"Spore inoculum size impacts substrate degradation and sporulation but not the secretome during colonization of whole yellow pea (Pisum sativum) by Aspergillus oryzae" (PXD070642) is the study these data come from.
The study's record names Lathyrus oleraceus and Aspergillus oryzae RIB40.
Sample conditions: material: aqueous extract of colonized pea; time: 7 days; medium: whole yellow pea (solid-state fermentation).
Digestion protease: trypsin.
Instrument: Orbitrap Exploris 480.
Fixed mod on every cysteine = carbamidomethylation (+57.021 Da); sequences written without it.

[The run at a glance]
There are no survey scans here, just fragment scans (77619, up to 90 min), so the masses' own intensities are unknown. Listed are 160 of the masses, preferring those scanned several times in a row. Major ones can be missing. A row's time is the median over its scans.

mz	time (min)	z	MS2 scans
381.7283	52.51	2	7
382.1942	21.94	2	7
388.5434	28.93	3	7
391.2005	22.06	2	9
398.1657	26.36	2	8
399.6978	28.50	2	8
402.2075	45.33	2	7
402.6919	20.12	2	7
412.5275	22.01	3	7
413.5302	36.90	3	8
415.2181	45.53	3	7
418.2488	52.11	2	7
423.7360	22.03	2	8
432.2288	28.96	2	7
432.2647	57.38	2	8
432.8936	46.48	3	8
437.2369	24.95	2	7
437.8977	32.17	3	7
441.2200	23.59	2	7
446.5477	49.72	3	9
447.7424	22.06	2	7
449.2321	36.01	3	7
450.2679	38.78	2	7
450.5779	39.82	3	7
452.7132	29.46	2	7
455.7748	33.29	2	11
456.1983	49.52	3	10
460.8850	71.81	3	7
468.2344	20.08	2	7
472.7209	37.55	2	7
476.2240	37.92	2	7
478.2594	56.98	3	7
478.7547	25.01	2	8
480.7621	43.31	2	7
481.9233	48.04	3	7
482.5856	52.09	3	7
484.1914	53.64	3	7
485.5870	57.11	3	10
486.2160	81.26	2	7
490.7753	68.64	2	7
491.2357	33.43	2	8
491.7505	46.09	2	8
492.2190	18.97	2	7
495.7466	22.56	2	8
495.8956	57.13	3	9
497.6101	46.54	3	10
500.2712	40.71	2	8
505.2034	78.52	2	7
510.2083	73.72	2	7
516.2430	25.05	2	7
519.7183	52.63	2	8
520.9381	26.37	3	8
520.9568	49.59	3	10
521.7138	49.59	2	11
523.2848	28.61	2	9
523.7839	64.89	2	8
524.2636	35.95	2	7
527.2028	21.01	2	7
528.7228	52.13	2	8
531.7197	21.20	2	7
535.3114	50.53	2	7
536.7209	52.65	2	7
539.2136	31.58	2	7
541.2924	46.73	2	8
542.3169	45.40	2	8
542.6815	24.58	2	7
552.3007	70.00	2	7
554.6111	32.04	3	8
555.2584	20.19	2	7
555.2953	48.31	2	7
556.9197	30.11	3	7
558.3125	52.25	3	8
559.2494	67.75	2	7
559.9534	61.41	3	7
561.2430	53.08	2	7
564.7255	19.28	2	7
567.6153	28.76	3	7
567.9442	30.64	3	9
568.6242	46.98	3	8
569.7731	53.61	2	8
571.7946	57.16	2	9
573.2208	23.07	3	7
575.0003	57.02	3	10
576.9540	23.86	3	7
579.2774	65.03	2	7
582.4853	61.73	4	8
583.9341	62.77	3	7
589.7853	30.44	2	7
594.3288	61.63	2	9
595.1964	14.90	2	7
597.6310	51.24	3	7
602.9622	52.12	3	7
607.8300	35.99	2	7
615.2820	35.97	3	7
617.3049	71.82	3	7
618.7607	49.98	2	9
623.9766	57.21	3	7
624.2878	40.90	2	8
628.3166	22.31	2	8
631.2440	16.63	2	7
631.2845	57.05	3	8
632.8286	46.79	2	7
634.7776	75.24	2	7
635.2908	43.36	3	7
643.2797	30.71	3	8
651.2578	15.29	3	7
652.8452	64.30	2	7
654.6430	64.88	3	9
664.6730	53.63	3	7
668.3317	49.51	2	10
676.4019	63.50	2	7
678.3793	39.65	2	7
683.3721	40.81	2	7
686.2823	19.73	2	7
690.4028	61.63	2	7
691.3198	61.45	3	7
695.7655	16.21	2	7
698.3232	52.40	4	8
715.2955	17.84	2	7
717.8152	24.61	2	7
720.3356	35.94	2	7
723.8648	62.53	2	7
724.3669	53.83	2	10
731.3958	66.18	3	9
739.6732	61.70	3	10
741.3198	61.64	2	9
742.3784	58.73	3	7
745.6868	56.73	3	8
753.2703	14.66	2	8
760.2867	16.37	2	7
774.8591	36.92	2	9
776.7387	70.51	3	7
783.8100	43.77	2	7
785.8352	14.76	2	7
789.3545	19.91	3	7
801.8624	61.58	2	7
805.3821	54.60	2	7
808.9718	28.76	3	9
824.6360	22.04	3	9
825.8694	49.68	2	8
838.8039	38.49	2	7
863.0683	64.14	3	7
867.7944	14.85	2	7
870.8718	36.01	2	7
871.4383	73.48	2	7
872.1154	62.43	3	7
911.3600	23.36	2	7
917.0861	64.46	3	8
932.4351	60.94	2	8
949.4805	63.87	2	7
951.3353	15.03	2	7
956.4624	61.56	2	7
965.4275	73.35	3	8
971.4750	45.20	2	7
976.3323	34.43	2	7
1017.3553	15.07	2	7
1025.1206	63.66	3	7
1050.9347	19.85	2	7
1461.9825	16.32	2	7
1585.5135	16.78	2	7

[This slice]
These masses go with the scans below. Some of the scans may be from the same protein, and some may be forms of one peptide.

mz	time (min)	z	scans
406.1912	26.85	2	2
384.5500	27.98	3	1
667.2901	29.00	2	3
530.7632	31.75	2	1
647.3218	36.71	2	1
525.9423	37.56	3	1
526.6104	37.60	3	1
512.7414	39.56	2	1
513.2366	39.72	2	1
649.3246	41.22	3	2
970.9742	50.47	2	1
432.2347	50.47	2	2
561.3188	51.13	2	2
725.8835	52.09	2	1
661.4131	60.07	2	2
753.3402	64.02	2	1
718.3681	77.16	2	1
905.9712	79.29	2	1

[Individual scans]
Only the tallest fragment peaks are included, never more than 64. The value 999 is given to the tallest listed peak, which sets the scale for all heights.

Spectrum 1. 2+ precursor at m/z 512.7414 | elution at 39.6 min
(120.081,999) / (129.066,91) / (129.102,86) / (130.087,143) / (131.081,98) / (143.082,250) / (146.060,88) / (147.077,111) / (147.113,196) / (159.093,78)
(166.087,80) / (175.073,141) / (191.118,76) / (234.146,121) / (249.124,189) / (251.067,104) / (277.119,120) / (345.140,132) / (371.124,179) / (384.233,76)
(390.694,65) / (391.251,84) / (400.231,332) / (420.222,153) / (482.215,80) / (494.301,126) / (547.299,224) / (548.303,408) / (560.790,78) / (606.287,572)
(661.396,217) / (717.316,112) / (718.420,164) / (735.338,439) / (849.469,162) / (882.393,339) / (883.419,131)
Annotation: 147.113 (y1 +K) | 234.146 (y2 +S) | 420.222 (y3 +W) | 606.287 (y5 +GE) | 735.338 (y6 +E) | 882.393 (y7 +F) | 143.082 (b2 +AA) | 129.102 (y1-H2O) | 130.087 (y1-NH3) | 717.316 (y6-H2O) | 249.124 (internal-FE-CO) | 277.119 (internal-FE) | 120.081 (immonium F) | 159.093 (immonium W)
Best candidate: AAFEGEWSK
Probability correct: 0.99
Not ruled out: none in contention
Protein: Aldehyde dehydrogenase (AO090023000467, Q2UHF6)

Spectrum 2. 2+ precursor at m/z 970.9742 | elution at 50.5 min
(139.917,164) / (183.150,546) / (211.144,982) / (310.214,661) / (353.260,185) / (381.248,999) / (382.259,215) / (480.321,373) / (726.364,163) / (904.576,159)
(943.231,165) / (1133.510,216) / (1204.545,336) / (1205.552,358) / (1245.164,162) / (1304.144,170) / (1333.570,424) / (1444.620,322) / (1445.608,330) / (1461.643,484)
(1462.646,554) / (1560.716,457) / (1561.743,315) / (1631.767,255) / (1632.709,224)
Annotation: 1133.510 (y10) | 1204.545 (y11 +A) | 1333.570 (y12 +E) | 1461.643 (y13 +Q) | 1560.716 (y14 +V) | 1631.767 (y15 +A) | 211.144 (b2 +PI) | 310.214 (b3 +V) | 381.248 (b4 +A) | 480.321 (b5 +V) | 1444.620 (y13-NH3) | 183.150 (a2) | 1205.552 (y11 iso1) | 1462.646 (y13 iso1)
Best candidate: PIVAVQEADENDVEDAVK
Probability correct: 0.90
Not ruled out: none in contention
Protein: Aldehyde dehydrogenase (AO090023000467, Q2UHF6)

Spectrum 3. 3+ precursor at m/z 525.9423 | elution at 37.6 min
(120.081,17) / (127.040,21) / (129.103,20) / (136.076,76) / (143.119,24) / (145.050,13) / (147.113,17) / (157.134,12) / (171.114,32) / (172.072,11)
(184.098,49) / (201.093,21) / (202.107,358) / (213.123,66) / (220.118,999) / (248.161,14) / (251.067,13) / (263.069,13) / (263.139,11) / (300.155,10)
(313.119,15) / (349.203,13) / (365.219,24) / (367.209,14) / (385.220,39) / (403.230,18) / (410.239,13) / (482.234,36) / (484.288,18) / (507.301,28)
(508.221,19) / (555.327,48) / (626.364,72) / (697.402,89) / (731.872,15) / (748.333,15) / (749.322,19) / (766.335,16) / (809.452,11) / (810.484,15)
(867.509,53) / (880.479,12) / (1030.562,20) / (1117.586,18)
Annotation: 147.113 (y1 +K) | 248.161 (y2 +T) | 385.220 (y3 +H) | 484.288 (y4 +V) | 555.327 (y5 +A) | 626.364 (y6 +A) | 697.402 (y7 +A) | 349.203 (y7++) | 810.484 (y8 +L) | 867.509 (y9 +G) | 1030.562 (y10 +Y) | 1117.586 (y11 +S) | 731.872 (y15++) | 171.114 (b2 +IG) | 766.335 (b8) | 129.103 (y1-H2O) | 367.209 (y3-H2O) | 748.333 (b8-H2O) | 749.322 (b8-NH3) | 143.119 (a2) | 136.076 (immonium Y)
Best candidate: IGNSSSYGLAAAVHTK
Probability correct: 0.99
Not ruled out: none in contention
Protein: Aldehyde dehydrogenase (AO090023000467, Q2UHF6)

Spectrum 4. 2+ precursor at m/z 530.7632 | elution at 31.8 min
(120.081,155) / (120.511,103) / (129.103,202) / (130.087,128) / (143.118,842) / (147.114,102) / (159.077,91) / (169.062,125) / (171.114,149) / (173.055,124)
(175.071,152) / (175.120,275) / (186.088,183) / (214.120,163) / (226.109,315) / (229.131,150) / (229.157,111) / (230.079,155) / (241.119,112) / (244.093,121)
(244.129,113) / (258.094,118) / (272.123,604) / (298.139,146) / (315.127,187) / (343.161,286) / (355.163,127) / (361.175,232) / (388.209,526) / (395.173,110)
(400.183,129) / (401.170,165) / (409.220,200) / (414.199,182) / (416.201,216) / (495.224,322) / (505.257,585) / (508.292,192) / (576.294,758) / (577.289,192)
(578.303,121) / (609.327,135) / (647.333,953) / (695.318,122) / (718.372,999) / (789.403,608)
Annotation: 175.120 (y1 +R) | 505.257 (y4 +GCL) | 576.294 (y5 +A) | 647.333 (y6 +A) | 718.372 (y7 +A) | 789.403 (y8 +A) | 173.055 (b2 +GD) | 272.123 (b3 +V) | 343.161 (b4 +A) | 414.199 (b5 +A) | 244.129 (a3) | 143.118 (internal-VA-CO) | 171.114 (internal-VA) | 214.120 (internal-AAA)
Best candidate: GDVAAAAGCLR
Probability correct: 0.99
Not ruled out: none in contention
Protein: Aldehyde dehydrogenase (AO090023000467, Q2UHF6)

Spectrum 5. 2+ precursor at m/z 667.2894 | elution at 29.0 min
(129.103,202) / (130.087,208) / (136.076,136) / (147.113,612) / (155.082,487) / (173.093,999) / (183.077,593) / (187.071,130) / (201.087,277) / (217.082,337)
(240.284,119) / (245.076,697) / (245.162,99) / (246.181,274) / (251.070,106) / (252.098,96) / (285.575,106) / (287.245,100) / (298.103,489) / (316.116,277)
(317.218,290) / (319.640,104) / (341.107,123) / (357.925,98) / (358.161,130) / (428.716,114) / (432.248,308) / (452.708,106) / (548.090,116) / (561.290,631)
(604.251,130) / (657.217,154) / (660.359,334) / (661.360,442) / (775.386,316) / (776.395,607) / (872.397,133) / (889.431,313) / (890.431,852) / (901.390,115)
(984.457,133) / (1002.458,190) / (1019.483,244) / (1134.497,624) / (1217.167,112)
Annotation: 147.113 (y1 +K) | 246.181 (y2 +V) | 317.218 (y3 +A) | 432.248 (y4 +D) | 561.290 (y5 +E) | 660.359 (y6 +V) | 775.386 (y7 +D) | 889.431 (y8 +N) | 201.087 (b2 +EA) | 316.116 (b3 +D) | 129.103 (y1-H2O) | 130.087 (y1-NH3) | 872.397 (y8-NH3) | 183.077 (b2-H2O) | 298.103 (b3-H2O) | 173.093 (a2) | 187.071 (internal-AD) | 217.082 (internal-DE-CO) | 245.076 (internal-DE)
Best candidate: EADENDVEDAVK
Probability correct: 0.99
Not ruled out: none in contention
Protein: Aldehyde dehydrogenase (AO090023000467, Q2UHF6)

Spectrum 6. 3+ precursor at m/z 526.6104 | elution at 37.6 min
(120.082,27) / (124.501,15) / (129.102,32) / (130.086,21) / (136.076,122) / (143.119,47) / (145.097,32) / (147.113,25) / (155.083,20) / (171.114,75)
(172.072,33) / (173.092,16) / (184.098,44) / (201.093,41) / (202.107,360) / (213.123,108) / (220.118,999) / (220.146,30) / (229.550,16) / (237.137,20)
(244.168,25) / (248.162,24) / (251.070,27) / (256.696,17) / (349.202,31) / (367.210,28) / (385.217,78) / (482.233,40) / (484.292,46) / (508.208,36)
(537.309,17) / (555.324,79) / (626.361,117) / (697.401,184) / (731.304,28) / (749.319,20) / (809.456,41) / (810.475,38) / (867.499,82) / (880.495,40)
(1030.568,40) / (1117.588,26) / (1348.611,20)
Annotation: 147.113 (y1 +K) | 248.162 (y2 +T) | 385.217 (y3 +H) | 484.292 (y4 +V) | 555.324 (y5 +A) | 626.361 (y6 +A) | 697.401 (y7 +A) | 349.202 (y7++) | 810.475 (y8 +L) | 867.499 (y9 +G) | 1030.568 (y10 +Y) | 1117.588 (y11 +S) | 171.114 (b2 +IG) | 129.102 (y1-H2O) | 130.086 (y1-NH3) | 367.210 (y3-H2O) | 537.309 (y5-H2O) | 749.319 (b8-NH3) | 143.119 (a2) | 136.076 (immonium Y)
Best candidate: IGNSSSYGLAAAVHTK via the M+2 peak
Probability correct: 0.99
Not ruled out: none in contention
Protein: Aldehyde dehydrogenase (AO090023000467, Q2UHF6)

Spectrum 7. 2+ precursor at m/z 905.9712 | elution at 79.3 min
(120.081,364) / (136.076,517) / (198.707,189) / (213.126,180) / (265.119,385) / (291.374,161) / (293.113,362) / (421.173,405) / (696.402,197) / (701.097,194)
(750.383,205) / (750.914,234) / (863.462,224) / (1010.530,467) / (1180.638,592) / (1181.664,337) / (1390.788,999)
Annotation: 750.383 (y6) | 863.462 (y7 +I) | 1010.530 (y8 +F) | 1180.638 (y10 +GL) | 1390.788 (y12 +PL) | 293.113 (b2 +YE) | 421.173 (b3 +Q) | 750.914 (y13-H2O++) | 265.119 (a2) | 120.081 (immonium F) | 136.076 (immonium Y)
Best candidate: YEQPLGLFINNEFVK
Probability correct: 0.90
Not ruled out: none in contention
Protein: Aldehyde dehydrogenase (AO090023000467, Q2UHF6)

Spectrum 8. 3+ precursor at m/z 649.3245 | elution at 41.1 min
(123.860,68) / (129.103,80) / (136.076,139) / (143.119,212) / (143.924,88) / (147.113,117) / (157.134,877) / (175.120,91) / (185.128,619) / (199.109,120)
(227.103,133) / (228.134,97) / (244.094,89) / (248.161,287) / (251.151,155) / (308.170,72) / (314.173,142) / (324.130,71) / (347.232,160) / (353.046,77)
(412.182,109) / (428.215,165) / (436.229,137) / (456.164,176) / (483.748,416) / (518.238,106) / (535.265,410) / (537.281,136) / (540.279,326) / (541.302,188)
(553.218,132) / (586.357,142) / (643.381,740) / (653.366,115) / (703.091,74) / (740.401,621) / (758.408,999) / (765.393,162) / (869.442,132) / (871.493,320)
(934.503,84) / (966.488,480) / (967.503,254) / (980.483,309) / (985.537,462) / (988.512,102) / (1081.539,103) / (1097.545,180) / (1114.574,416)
Annotation: 175.120 (y1 +R) | 540.279 (y4 +TYT) | 653.366 (y5 +L) | 740.401 (y6 +S) | 869.442 (y7 +E) | 966.488 (y8 +P) | 483.748 (y8++) | 251.151 (b2 +IH) | 308.170 (b3 +G) | 436.229 (b4 +Q) | 537.281 (b5 +T) | 765.393 (b7 +ID) | 980.483 (b9 +TN) | 136.076 (immonium Y)
Best candidate: IHGQTIDTNPESLTYTR
Probability correct: 0.99
Not ruled out: none in contention
Protein: Aldehyde dehydrogenase (AO090023000467, Q2UHF6)

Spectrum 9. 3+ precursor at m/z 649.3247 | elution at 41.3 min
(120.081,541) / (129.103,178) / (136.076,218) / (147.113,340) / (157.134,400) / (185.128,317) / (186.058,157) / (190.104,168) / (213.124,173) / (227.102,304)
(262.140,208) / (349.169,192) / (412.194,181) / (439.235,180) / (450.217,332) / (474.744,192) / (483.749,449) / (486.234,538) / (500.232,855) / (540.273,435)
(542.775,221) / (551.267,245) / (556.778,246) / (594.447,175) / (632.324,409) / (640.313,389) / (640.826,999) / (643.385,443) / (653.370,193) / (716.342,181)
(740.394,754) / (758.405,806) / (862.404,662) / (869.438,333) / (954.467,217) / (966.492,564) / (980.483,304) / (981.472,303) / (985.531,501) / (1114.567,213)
Same precursor as scan 8 and at about the same time. Shared peaks include scan 8's b9, y4, y5, y6, y7, y8 and y8++.
Annotation: 439.235 (y3 +YTR) | 540.273 (y4 +T) | 653.370 (y5 +L) | 740.394 (y6 +S) | 869.438 (y7 +E) | 966.492 (y8 +P) | 483.749 (y8++) | 980.483 (b9) | 474.744 (y8-H2O++) | 136.076 (immonium Y)
Best candidate: IHGQTIDTNPESLTYTR
Probability correct: 0.90
Not ruled out: none in contention
Protein: Aldehyde dehydrogenase (AO090023000467, Q2UHF6)

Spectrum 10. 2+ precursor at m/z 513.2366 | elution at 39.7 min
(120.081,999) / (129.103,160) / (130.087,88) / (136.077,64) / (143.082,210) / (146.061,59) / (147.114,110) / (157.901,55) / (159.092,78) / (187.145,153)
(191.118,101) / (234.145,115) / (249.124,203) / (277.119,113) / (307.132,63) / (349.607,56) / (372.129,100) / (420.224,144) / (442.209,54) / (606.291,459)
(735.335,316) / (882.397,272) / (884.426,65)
Annotation: 147.114 (y1 +K) | 234.145 (y2 +S) | 420.224 (y3 +W) | 606.291 (y5 +GE) | 735.335 (y6 +E) | 882.397 (y7 +F) | 143.082 (b2 +AA) | 129.103 (y1-H2O) | 130.087 (y1-NH3) | 249.124 (internal-FE-CO) | 277.119 (internal-FE) | 120.081 (immonium F) | 159.092 (immonium W)
Best candidate: AAFEGEWSK via the M+1 peak
Probability correct: 0.90
Not ruled out: none in contention
Protein: Aldehyde dehydrogenase (AO090023000467, Q2UHF6)

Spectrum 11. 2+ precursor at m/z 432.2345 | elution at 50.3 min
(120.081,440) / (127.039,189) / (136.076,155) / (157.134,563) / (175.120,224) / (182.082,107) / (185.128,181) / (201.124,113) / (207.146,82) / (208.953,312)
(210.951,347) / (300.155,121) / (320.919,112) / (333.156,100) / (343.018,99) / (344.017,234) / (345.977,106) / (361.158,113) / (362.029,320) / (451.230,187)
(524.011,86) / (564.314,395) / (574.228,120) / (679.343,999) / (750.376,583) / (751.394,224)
Annotation: 175.120 (y1 +R) | 451.230 (y3 +FE) | 564.314 (y4 +L) | 679.343 (y5 +D) | 750.376 (y6 +A) | 185.128 (b2 +LA) | 300.155 (b3 +D) | 157.134 (a2) | 120.081 (immonium F)
Best candidate: LADLFER
Probability correct: 0.99
Not ruled out: none in contention
Protein: Aldehyde dehydrogenase (AO090023000467, Q2UHF6)

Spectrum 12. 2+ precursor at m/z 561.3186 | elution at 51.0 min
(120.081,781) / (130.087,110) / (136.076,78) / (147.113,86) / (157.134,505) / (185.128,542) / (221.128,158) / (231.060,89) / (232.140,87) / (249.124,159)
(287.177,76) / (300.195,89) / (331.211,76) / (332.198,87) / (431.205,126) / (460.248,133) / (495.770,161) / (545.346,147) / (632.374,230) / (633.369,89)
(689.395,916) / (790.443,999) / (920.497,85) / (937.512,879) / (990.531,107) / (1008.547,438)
Annotation: 232.140 (y2 +GR) | 331.211 (y3 +V) | 545.346 (y5 +TL) | 632.374 (y6 +S) | 689.395 (y7 +G) | 790.443 (y8 +T) | 937.512 (y9 +F) | 1008.547 (y10 +A) | 185.128 (b2 +IA) | 332.198 (b3 +F) | 990.531 (y10-H2O) | 495.770 (y10-H2O++) | 157.134 (a2) | 221.128 (internal-FT-CO) | 249.124 (internal-FT) | 120.081 (immonium F)
Best candidate: IAFTGSTLVGR
Probability correct: 0.99
Not ruled out: none in contention
Protein: Aldehyde dehydrogenase (AO090023000467, Q2UHF6)

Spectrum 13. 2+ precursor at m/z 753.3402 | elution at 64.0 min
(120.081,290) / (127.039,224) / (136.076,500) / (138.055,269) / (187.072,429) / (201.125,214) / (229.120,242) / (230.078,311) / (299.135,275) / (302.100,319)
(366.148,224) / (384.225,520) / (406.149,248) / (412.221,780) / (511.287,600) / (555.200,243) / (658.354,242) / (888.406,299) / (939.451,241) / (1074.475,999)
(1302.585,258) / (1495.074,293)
Annotation: 299.135 (b3 +SPN) | 412.221 (b4 +I) | 511.287 (b5 +V) | 658.354 (b6 +F) | 888.406 (b8 +DD) | 1074.475 (b10 +AD) | 1302.585 (b12 +ID) | 187.072 (y2-NH3) | 302.100 (y3-NH3) | 384.225 (a4) | 201.125 (internal-DI-CO) | 229.120 (internal-DI) | 230.078 (internal-DN) | 120.081 (immonium F)
Best candidate: SPNIVFDDADIDNA
Probability correct: 0.99
Not ruled out: none in contention
Protein: Aldehyde dehydrogenase (AO090023000467, Q2UHF6)

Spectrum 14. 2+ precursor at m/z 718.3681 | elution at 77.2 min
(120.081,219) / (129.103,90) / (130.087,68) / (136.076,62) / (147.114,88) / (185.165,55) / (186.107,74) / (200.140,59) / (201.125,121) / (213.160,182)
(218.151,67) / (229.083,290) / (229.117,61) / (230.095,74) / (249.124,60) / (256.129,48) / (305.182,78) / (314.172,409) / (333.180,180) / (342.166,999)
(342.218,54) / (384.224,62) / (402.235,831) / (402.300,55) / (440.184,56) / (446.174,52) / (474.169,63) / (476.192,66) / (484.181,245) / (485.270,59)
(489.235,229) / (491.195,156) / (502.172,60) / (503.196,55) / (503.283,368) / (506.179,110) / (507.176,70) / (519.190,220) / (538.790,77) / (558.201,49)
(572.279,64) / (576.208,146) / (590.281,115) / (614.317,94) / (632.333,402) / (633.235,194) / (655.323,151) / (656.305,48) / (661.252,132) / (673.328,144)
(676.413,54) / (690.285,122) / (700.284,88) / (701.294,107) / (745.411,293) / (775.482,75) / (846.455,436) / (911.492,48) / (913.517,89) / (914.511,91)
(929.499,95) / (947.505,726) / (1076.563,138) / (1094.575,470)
Annotation: 147.114 (y1 +K) | 218.151 (y2 +A) | 305.182 (y3 +S) | 402.235 (y4 +P) | 503.283 (y5 +T) | 745.411 (y7 +IE) | 846.455 (y8 +T) | 947.505 (y9 +T) | 1094.575 (y10 +F) | 229.083 (b2 +[Acetyl]-AD) | 342.166 (b3 +L) | 489.235 (b4 +F) | 590.281 (b5 +T) | 129.103 (y1-H2O) | 130.087 (y1-NH3) | 200.140 (y2-H2O) | 201.125 (y2-NH3) | 384.224 (y4-H2O) | 485.270 (y5-H2O) | 614.317 (y6-H2O) | 929.499 (y9-H2O) | 1076.563 (y10-H2O) | 538.790 (y10-H2O++) | 314.172 (a3) | 229.117 (internal-DL) | 249.124 (internal-FT) | 256.129 (internal-PSA) | 120.081 (immonium F)
Best candidate: [Acetyl]-ADLFTTIETPSAK
Probability correct: 0.99
Not ruled out: none in contention
Protein: Aldehyde dehydrogenase (AO090023000467, Q2UHF6)

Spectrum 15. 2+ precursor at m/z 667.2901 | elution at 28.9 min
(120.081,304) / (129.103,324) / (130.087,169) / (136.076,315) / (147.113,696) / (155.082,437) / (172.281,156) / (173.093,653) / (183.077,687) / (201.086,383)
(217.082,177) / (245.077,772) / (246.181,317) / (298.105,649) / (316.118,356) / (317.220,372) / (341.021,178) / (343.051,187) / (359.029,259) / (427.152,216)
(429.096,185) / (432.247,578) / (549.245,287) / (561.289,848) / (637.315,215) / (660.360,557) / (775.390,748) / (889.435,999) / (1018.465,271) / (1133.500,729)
Same precursor as scan 5 and at about the same time. Shared peaks include that scan's y1, y2, y3, y4, y5, y6, y7 and y8.
Annotation: 147.113 (y1 +K) | 246.181 (y2 +V) | 317.220 (y3 +A) | 432.247 (y4 +D) | 561.289 (y5 +E) | 660.360 (y6 +V) | 775.390 (y7 +D) | 889.435 (y8 +N) | 1018.465 (y9 +E) | 1133.500 (y10 +D) | 201.086 (b2 +EA) | 316.118 (b3 +D) | 129.103 (y1-H2O) | 130.087 (y1-NH3) | 183.077 (b2-H2O) | 298.105 (b3-H2O) | 427.152 (b4-H2O) | 173.093 (a2) | 217.082 (internal-DE-CO) | 245.077 (internal-DE)
Best candidate: EADENDVEDAVK
Probability correct: 0.99
Not ruled out: none in contention
Protein: Aldehyde dehydrogenase (AO090023000467, Q2UHF6)

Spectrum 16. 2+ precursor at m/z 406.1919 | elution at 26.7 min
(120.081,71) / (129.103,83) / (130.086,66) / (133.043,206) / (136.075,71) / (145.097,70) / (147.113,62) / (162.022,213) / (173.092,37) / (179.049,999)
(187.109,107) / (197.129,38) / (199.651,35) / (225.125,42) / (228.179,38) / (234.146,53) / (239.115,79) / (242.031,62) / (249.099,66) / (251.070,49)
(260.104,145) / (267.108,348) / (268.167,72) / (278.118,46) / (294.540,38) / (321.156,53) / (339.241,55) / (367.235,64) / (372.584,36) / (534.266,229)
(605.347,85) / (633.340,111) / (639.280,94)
Annotation: 179.049 (y1 +C) | 278.118 (y2 +V) | 267.108 (b2 +HE) | 534.266 (b5 +PIG) | 633.340 (b6 +V) | 249.099 (b2-H2O) | 239.115 (a2) | 268.167 (internal-PIG) | 367.235 (internal-PIGV) | 133.043 (immonium C(cam))
Best candidate: HEPIGVC
Probability correct: 0.80
Not ruled out: none in contention
Protein: Aldehyde dehydrogenase (AO090023000467, Q2UHF6), if the peptide is right

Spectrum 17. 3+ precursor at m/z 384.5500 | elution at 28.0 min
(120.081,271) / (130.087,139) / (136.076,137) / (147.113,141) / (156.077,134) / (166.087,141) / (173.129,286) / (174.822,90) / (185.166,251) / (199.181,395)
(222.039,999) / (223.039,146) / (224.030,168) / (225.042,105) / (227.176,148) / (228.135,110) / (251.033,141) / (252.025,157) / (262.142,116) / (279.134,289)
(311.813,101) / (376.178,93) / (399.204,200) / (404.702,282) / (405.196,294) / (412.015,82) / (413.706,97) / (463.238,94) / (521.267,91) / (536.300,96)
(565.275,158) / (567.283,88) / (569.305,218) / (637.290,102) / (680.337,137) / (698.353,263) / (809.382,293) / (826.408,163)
Annotation: 147.113 (y1 +K) | 262.142 (y2 +D) | 399.204 (y3 +H) | 569.305 (y5 +GI) | 698.353 (y6 +E) | 826.408 (y7 +Q) | 413.706 (y7++) | 463.238 (y8++ +V) | 227.176 (b2 +IL) | 130.087 (y1-NH3) | 680.337 (y6-H2O) | 809.382 (y7-NH3) | 404.702 (y7-H2O++) | 405.196 (y7-NH3++) | 199.181 (a2) | 228.135 (internal-VQ)
Best candidate: ILVQEGIHDK
Probability correct: 0.99
Not ruled out: none in contention
Protein: Aldehyde dehydrogenase (AO090023000467, Q2UHF6)

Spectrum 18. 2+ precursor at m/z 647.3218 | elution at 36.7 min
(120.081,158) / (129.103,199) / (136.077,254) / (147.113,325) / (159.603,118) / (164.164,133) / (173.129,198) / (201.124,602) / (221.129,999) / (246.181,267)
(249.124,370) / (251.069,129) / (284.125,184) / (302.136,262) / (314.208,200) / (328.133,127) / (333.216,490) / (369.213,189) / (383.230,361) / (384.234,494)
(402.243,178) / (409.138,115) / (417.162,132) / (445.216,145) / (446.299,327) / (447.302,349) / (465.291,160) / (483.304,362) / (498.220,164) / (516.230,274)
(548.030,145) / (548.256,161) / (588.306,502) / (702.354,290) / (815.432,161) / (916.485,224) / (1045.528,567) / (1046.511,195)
Annotation: 147.113 (y1 +K) | 588.306 (y5) | 702.354 (y6 +N) | 815.432 (y7 +I) | 916.485 (y8 +T) | 1045.528 (y9 +E) | 249.124 (b2 +TF) | 129.103 (y1-H2O) | 221.129 (a2) | 120.081 (immonium F)
Best candidate: TFETINPTNEK
Probability correct: 0.99
Not ruled out: none in contention
Protein: Aldehyde dehydrogenase (AO090023000467, Q2UHF6)

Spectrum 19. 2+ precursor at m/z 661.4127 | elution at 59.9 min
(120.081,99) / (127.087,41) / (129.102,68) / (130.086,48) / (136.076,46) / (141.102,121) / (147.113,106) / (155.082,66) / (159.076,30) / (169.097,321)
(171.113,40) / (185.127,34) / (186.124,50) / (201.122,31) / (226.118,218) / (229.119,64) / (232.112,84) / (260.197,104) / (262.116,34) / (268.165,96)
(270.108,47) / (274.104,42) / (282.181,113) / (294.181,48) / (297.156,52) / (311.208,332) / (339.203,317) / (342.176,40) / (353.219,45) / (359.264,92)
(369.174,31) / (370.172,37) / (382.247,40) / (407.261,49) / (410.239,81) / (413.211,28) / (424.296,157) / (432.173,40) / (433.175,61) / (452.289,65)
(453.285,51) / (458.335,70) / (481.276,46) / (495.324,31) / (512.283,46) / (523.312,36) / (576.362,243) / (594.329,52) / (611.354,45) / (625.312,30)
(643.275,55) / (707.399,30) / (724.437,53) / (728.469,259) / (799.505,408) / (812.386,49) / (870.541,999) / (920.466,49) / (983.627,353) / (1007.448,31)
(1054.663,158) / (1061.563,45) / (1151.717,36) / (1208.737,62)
Annotation: 147.113 (y1 +K) | 260.197 (y2 +L) | 359.264 (y3 +V) | 458.335 (y4 +V) | 728.469 (y7 +GNV) | 799.505 (y8 +A) | 870.541 (y9 +A) | 983.627 (y10 +I) | 1054.663 (y11 +A) | 1151.717 (y12 +P) | 576.362 (y12++) | 1208.737 (y13 +G) | 171.113 (b2 +IG) | 268.165 (b3 +P) | 339.203 (b4 +A) | 452.289 (b5 +I) | 129.102 (y1-H2O) | 130.086 (y1-NH3) | 311.208 (a4) | 127.087 (internal-GP-CO) | 141.102 (internal-PA-CO) | 155.082 (internal-GP) | 169.097 (internal-PA) | 185.127 (internal-AI) | 226.118 (internal-GPA) | 282.181 (internal-PAI) | 342.176 (internal-AGNV) | 353.219 (internal-PAIA) | 481.276 (internal-PAIAAG)
Best candidate: IGPAIAAGNVVVLK
Probability correct: 0.99
Not ruled out: none in contention
Protein: Aldehyde dehydrogenase (AO090023000467, Q2UHF6)

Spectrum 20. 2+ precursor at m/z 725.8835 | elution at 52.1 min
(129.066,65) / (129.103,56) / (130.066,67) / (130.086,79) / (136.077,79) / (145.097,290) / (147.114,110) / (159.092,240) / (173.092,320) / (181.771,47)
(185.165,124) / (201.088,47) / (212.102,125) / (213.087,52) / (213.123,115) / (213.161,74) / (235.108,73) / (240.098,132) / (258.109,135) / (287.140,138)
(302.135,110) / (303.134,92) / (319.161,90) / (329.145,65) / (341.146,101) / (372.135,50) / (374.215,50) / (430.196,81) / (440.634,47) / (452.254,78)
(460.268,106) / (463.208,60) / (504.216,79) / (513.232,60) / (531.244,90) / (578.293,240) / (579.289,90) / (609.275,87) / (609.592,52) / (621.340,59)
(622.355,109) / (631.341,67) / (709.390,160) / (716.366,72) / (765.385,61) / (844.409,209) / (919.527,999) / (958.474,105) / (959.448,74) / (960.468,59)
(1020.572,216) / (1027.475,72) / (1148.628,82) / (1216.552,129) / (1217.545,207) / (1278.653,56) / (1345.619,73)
Annotation: 147.114 (y1 +K) | 452.254 (y4 +YAA) | 622.355 (y6 +GL) | 709.390 (y7 +S) | 919.527 (y9 +PL) | 460.268 (y9++) | 1020.572 (y10 +T) | 1148.628 (y11 +Q) | 173.092 (b2 +TA) | 302.135 (b3 +E) | 430.196 (b4 +Q) | 531.244 (b5 +T) | 129.103 (y1-H2O) | 130.086 (y1-NH3) | 513.232 (b5-H2O) | 145.097 (a2) | 716.366 (parent-H2O++) | 201.088 (internal-AE) | 235.108 (internal-YA) | 240.098 (internal-EQ-H2O) | 258.109 (internal-EQ) | 329.145 (internal-AEQ) | 136.077 (immonium Y)
Best candidate: TAEQTPLSGLYAAK via the M+1 peak
Probability correct: 0.99
Not ruled out: none in contention
Protein: Aldehyde dehydrogenase (AO090023000467, Q2UHF6)

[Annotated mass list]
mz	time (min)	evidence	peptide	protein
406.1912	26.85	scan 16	HEPIGVC (uncertain)	Aldehyde dehydrogenase (Q2UHF6), if the peptide is right
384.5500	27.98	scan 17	ILVQEGIHDK	Aldehyde dehydrogenase (Q2UHF6)
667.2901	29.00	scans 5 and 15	EADENDVEDAVK	Aldehyde dehydrogenase (Q2UHF6)
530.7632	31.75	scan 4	GDVAAAAGCLR	Aldehyde dehydrogenase (Q2UHF6)
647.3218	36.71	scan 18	TFETINPTNEK	Aldehyde dehydrogenase (Q2UHF6)
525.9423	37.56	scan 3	IGNSSSYGLAAAVHTK	Aldehyde dehydrogenase (Q2UHF6)
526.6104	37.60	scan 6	IGNSSSYGLAAAVHTK via the M+2 peak	Aldehyde dehydrogenase (Q2UHF6)
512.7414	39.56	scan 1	AAFEGEWSK	Aldehyde dehydrogenase (Q2UHF6)
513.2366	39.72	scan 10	AAFEGEWSK via the M+1 peak	Aldehyde dehydrogenase (Q2UHF6)
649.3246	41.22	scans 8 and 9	IHGQTIDTNPESLTYTR	Aldehyde dehydrogenase (Q2UHF6)
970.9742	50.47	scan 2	PIVAVQEADENDVEDAVK	Aldehyde dehydrogenase (Q2UHF6)
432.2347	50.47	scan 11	LADLFER	Aldehyde dehydrogenase (Q2UHF6)
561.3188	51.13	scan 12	IAFTGSTLVGR	Aldehyde dehydrogenase (Q2UHF6)
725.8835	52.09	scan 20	TAEQTPLSGLYAAK via the M+1 peak	Aldehyde dehydrogenase (Q2UHF6)
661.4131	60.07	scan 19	IGPAIAAGNVVVLK	Aldehyde dehydrogenase (Q2UHF6)
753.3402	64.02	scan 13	SPNIVFDDADIDNA	Aldehyde dehydrogenase (Q2UHF6)
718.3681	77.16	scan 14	[Acetyl]-ADLFTTIETPSAK	Aldehyde dehydrogenase (Q2UHF6)
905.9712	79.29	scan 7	YEQPLGLFINNEFVK	Aldehyde dehydrogenase (Q2UHF6)

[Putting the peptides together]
- Scans 1, 2, 3, 4, 5, 6, 7, 8, 9, 10, 11, 12, 13, 14, 15, 17, 18, 19 and 20: 15 peptides of Aldehyde dehydrogenase (AO090023000467, Q2UHF6). These scans cover residues 2-29, 35-63, 67-75, 88-94, 116-126, 135-151, 175-202, 237-247, 269-282, 304-313 and 415-430 of its 497 residues. Scan 16 may belong here too.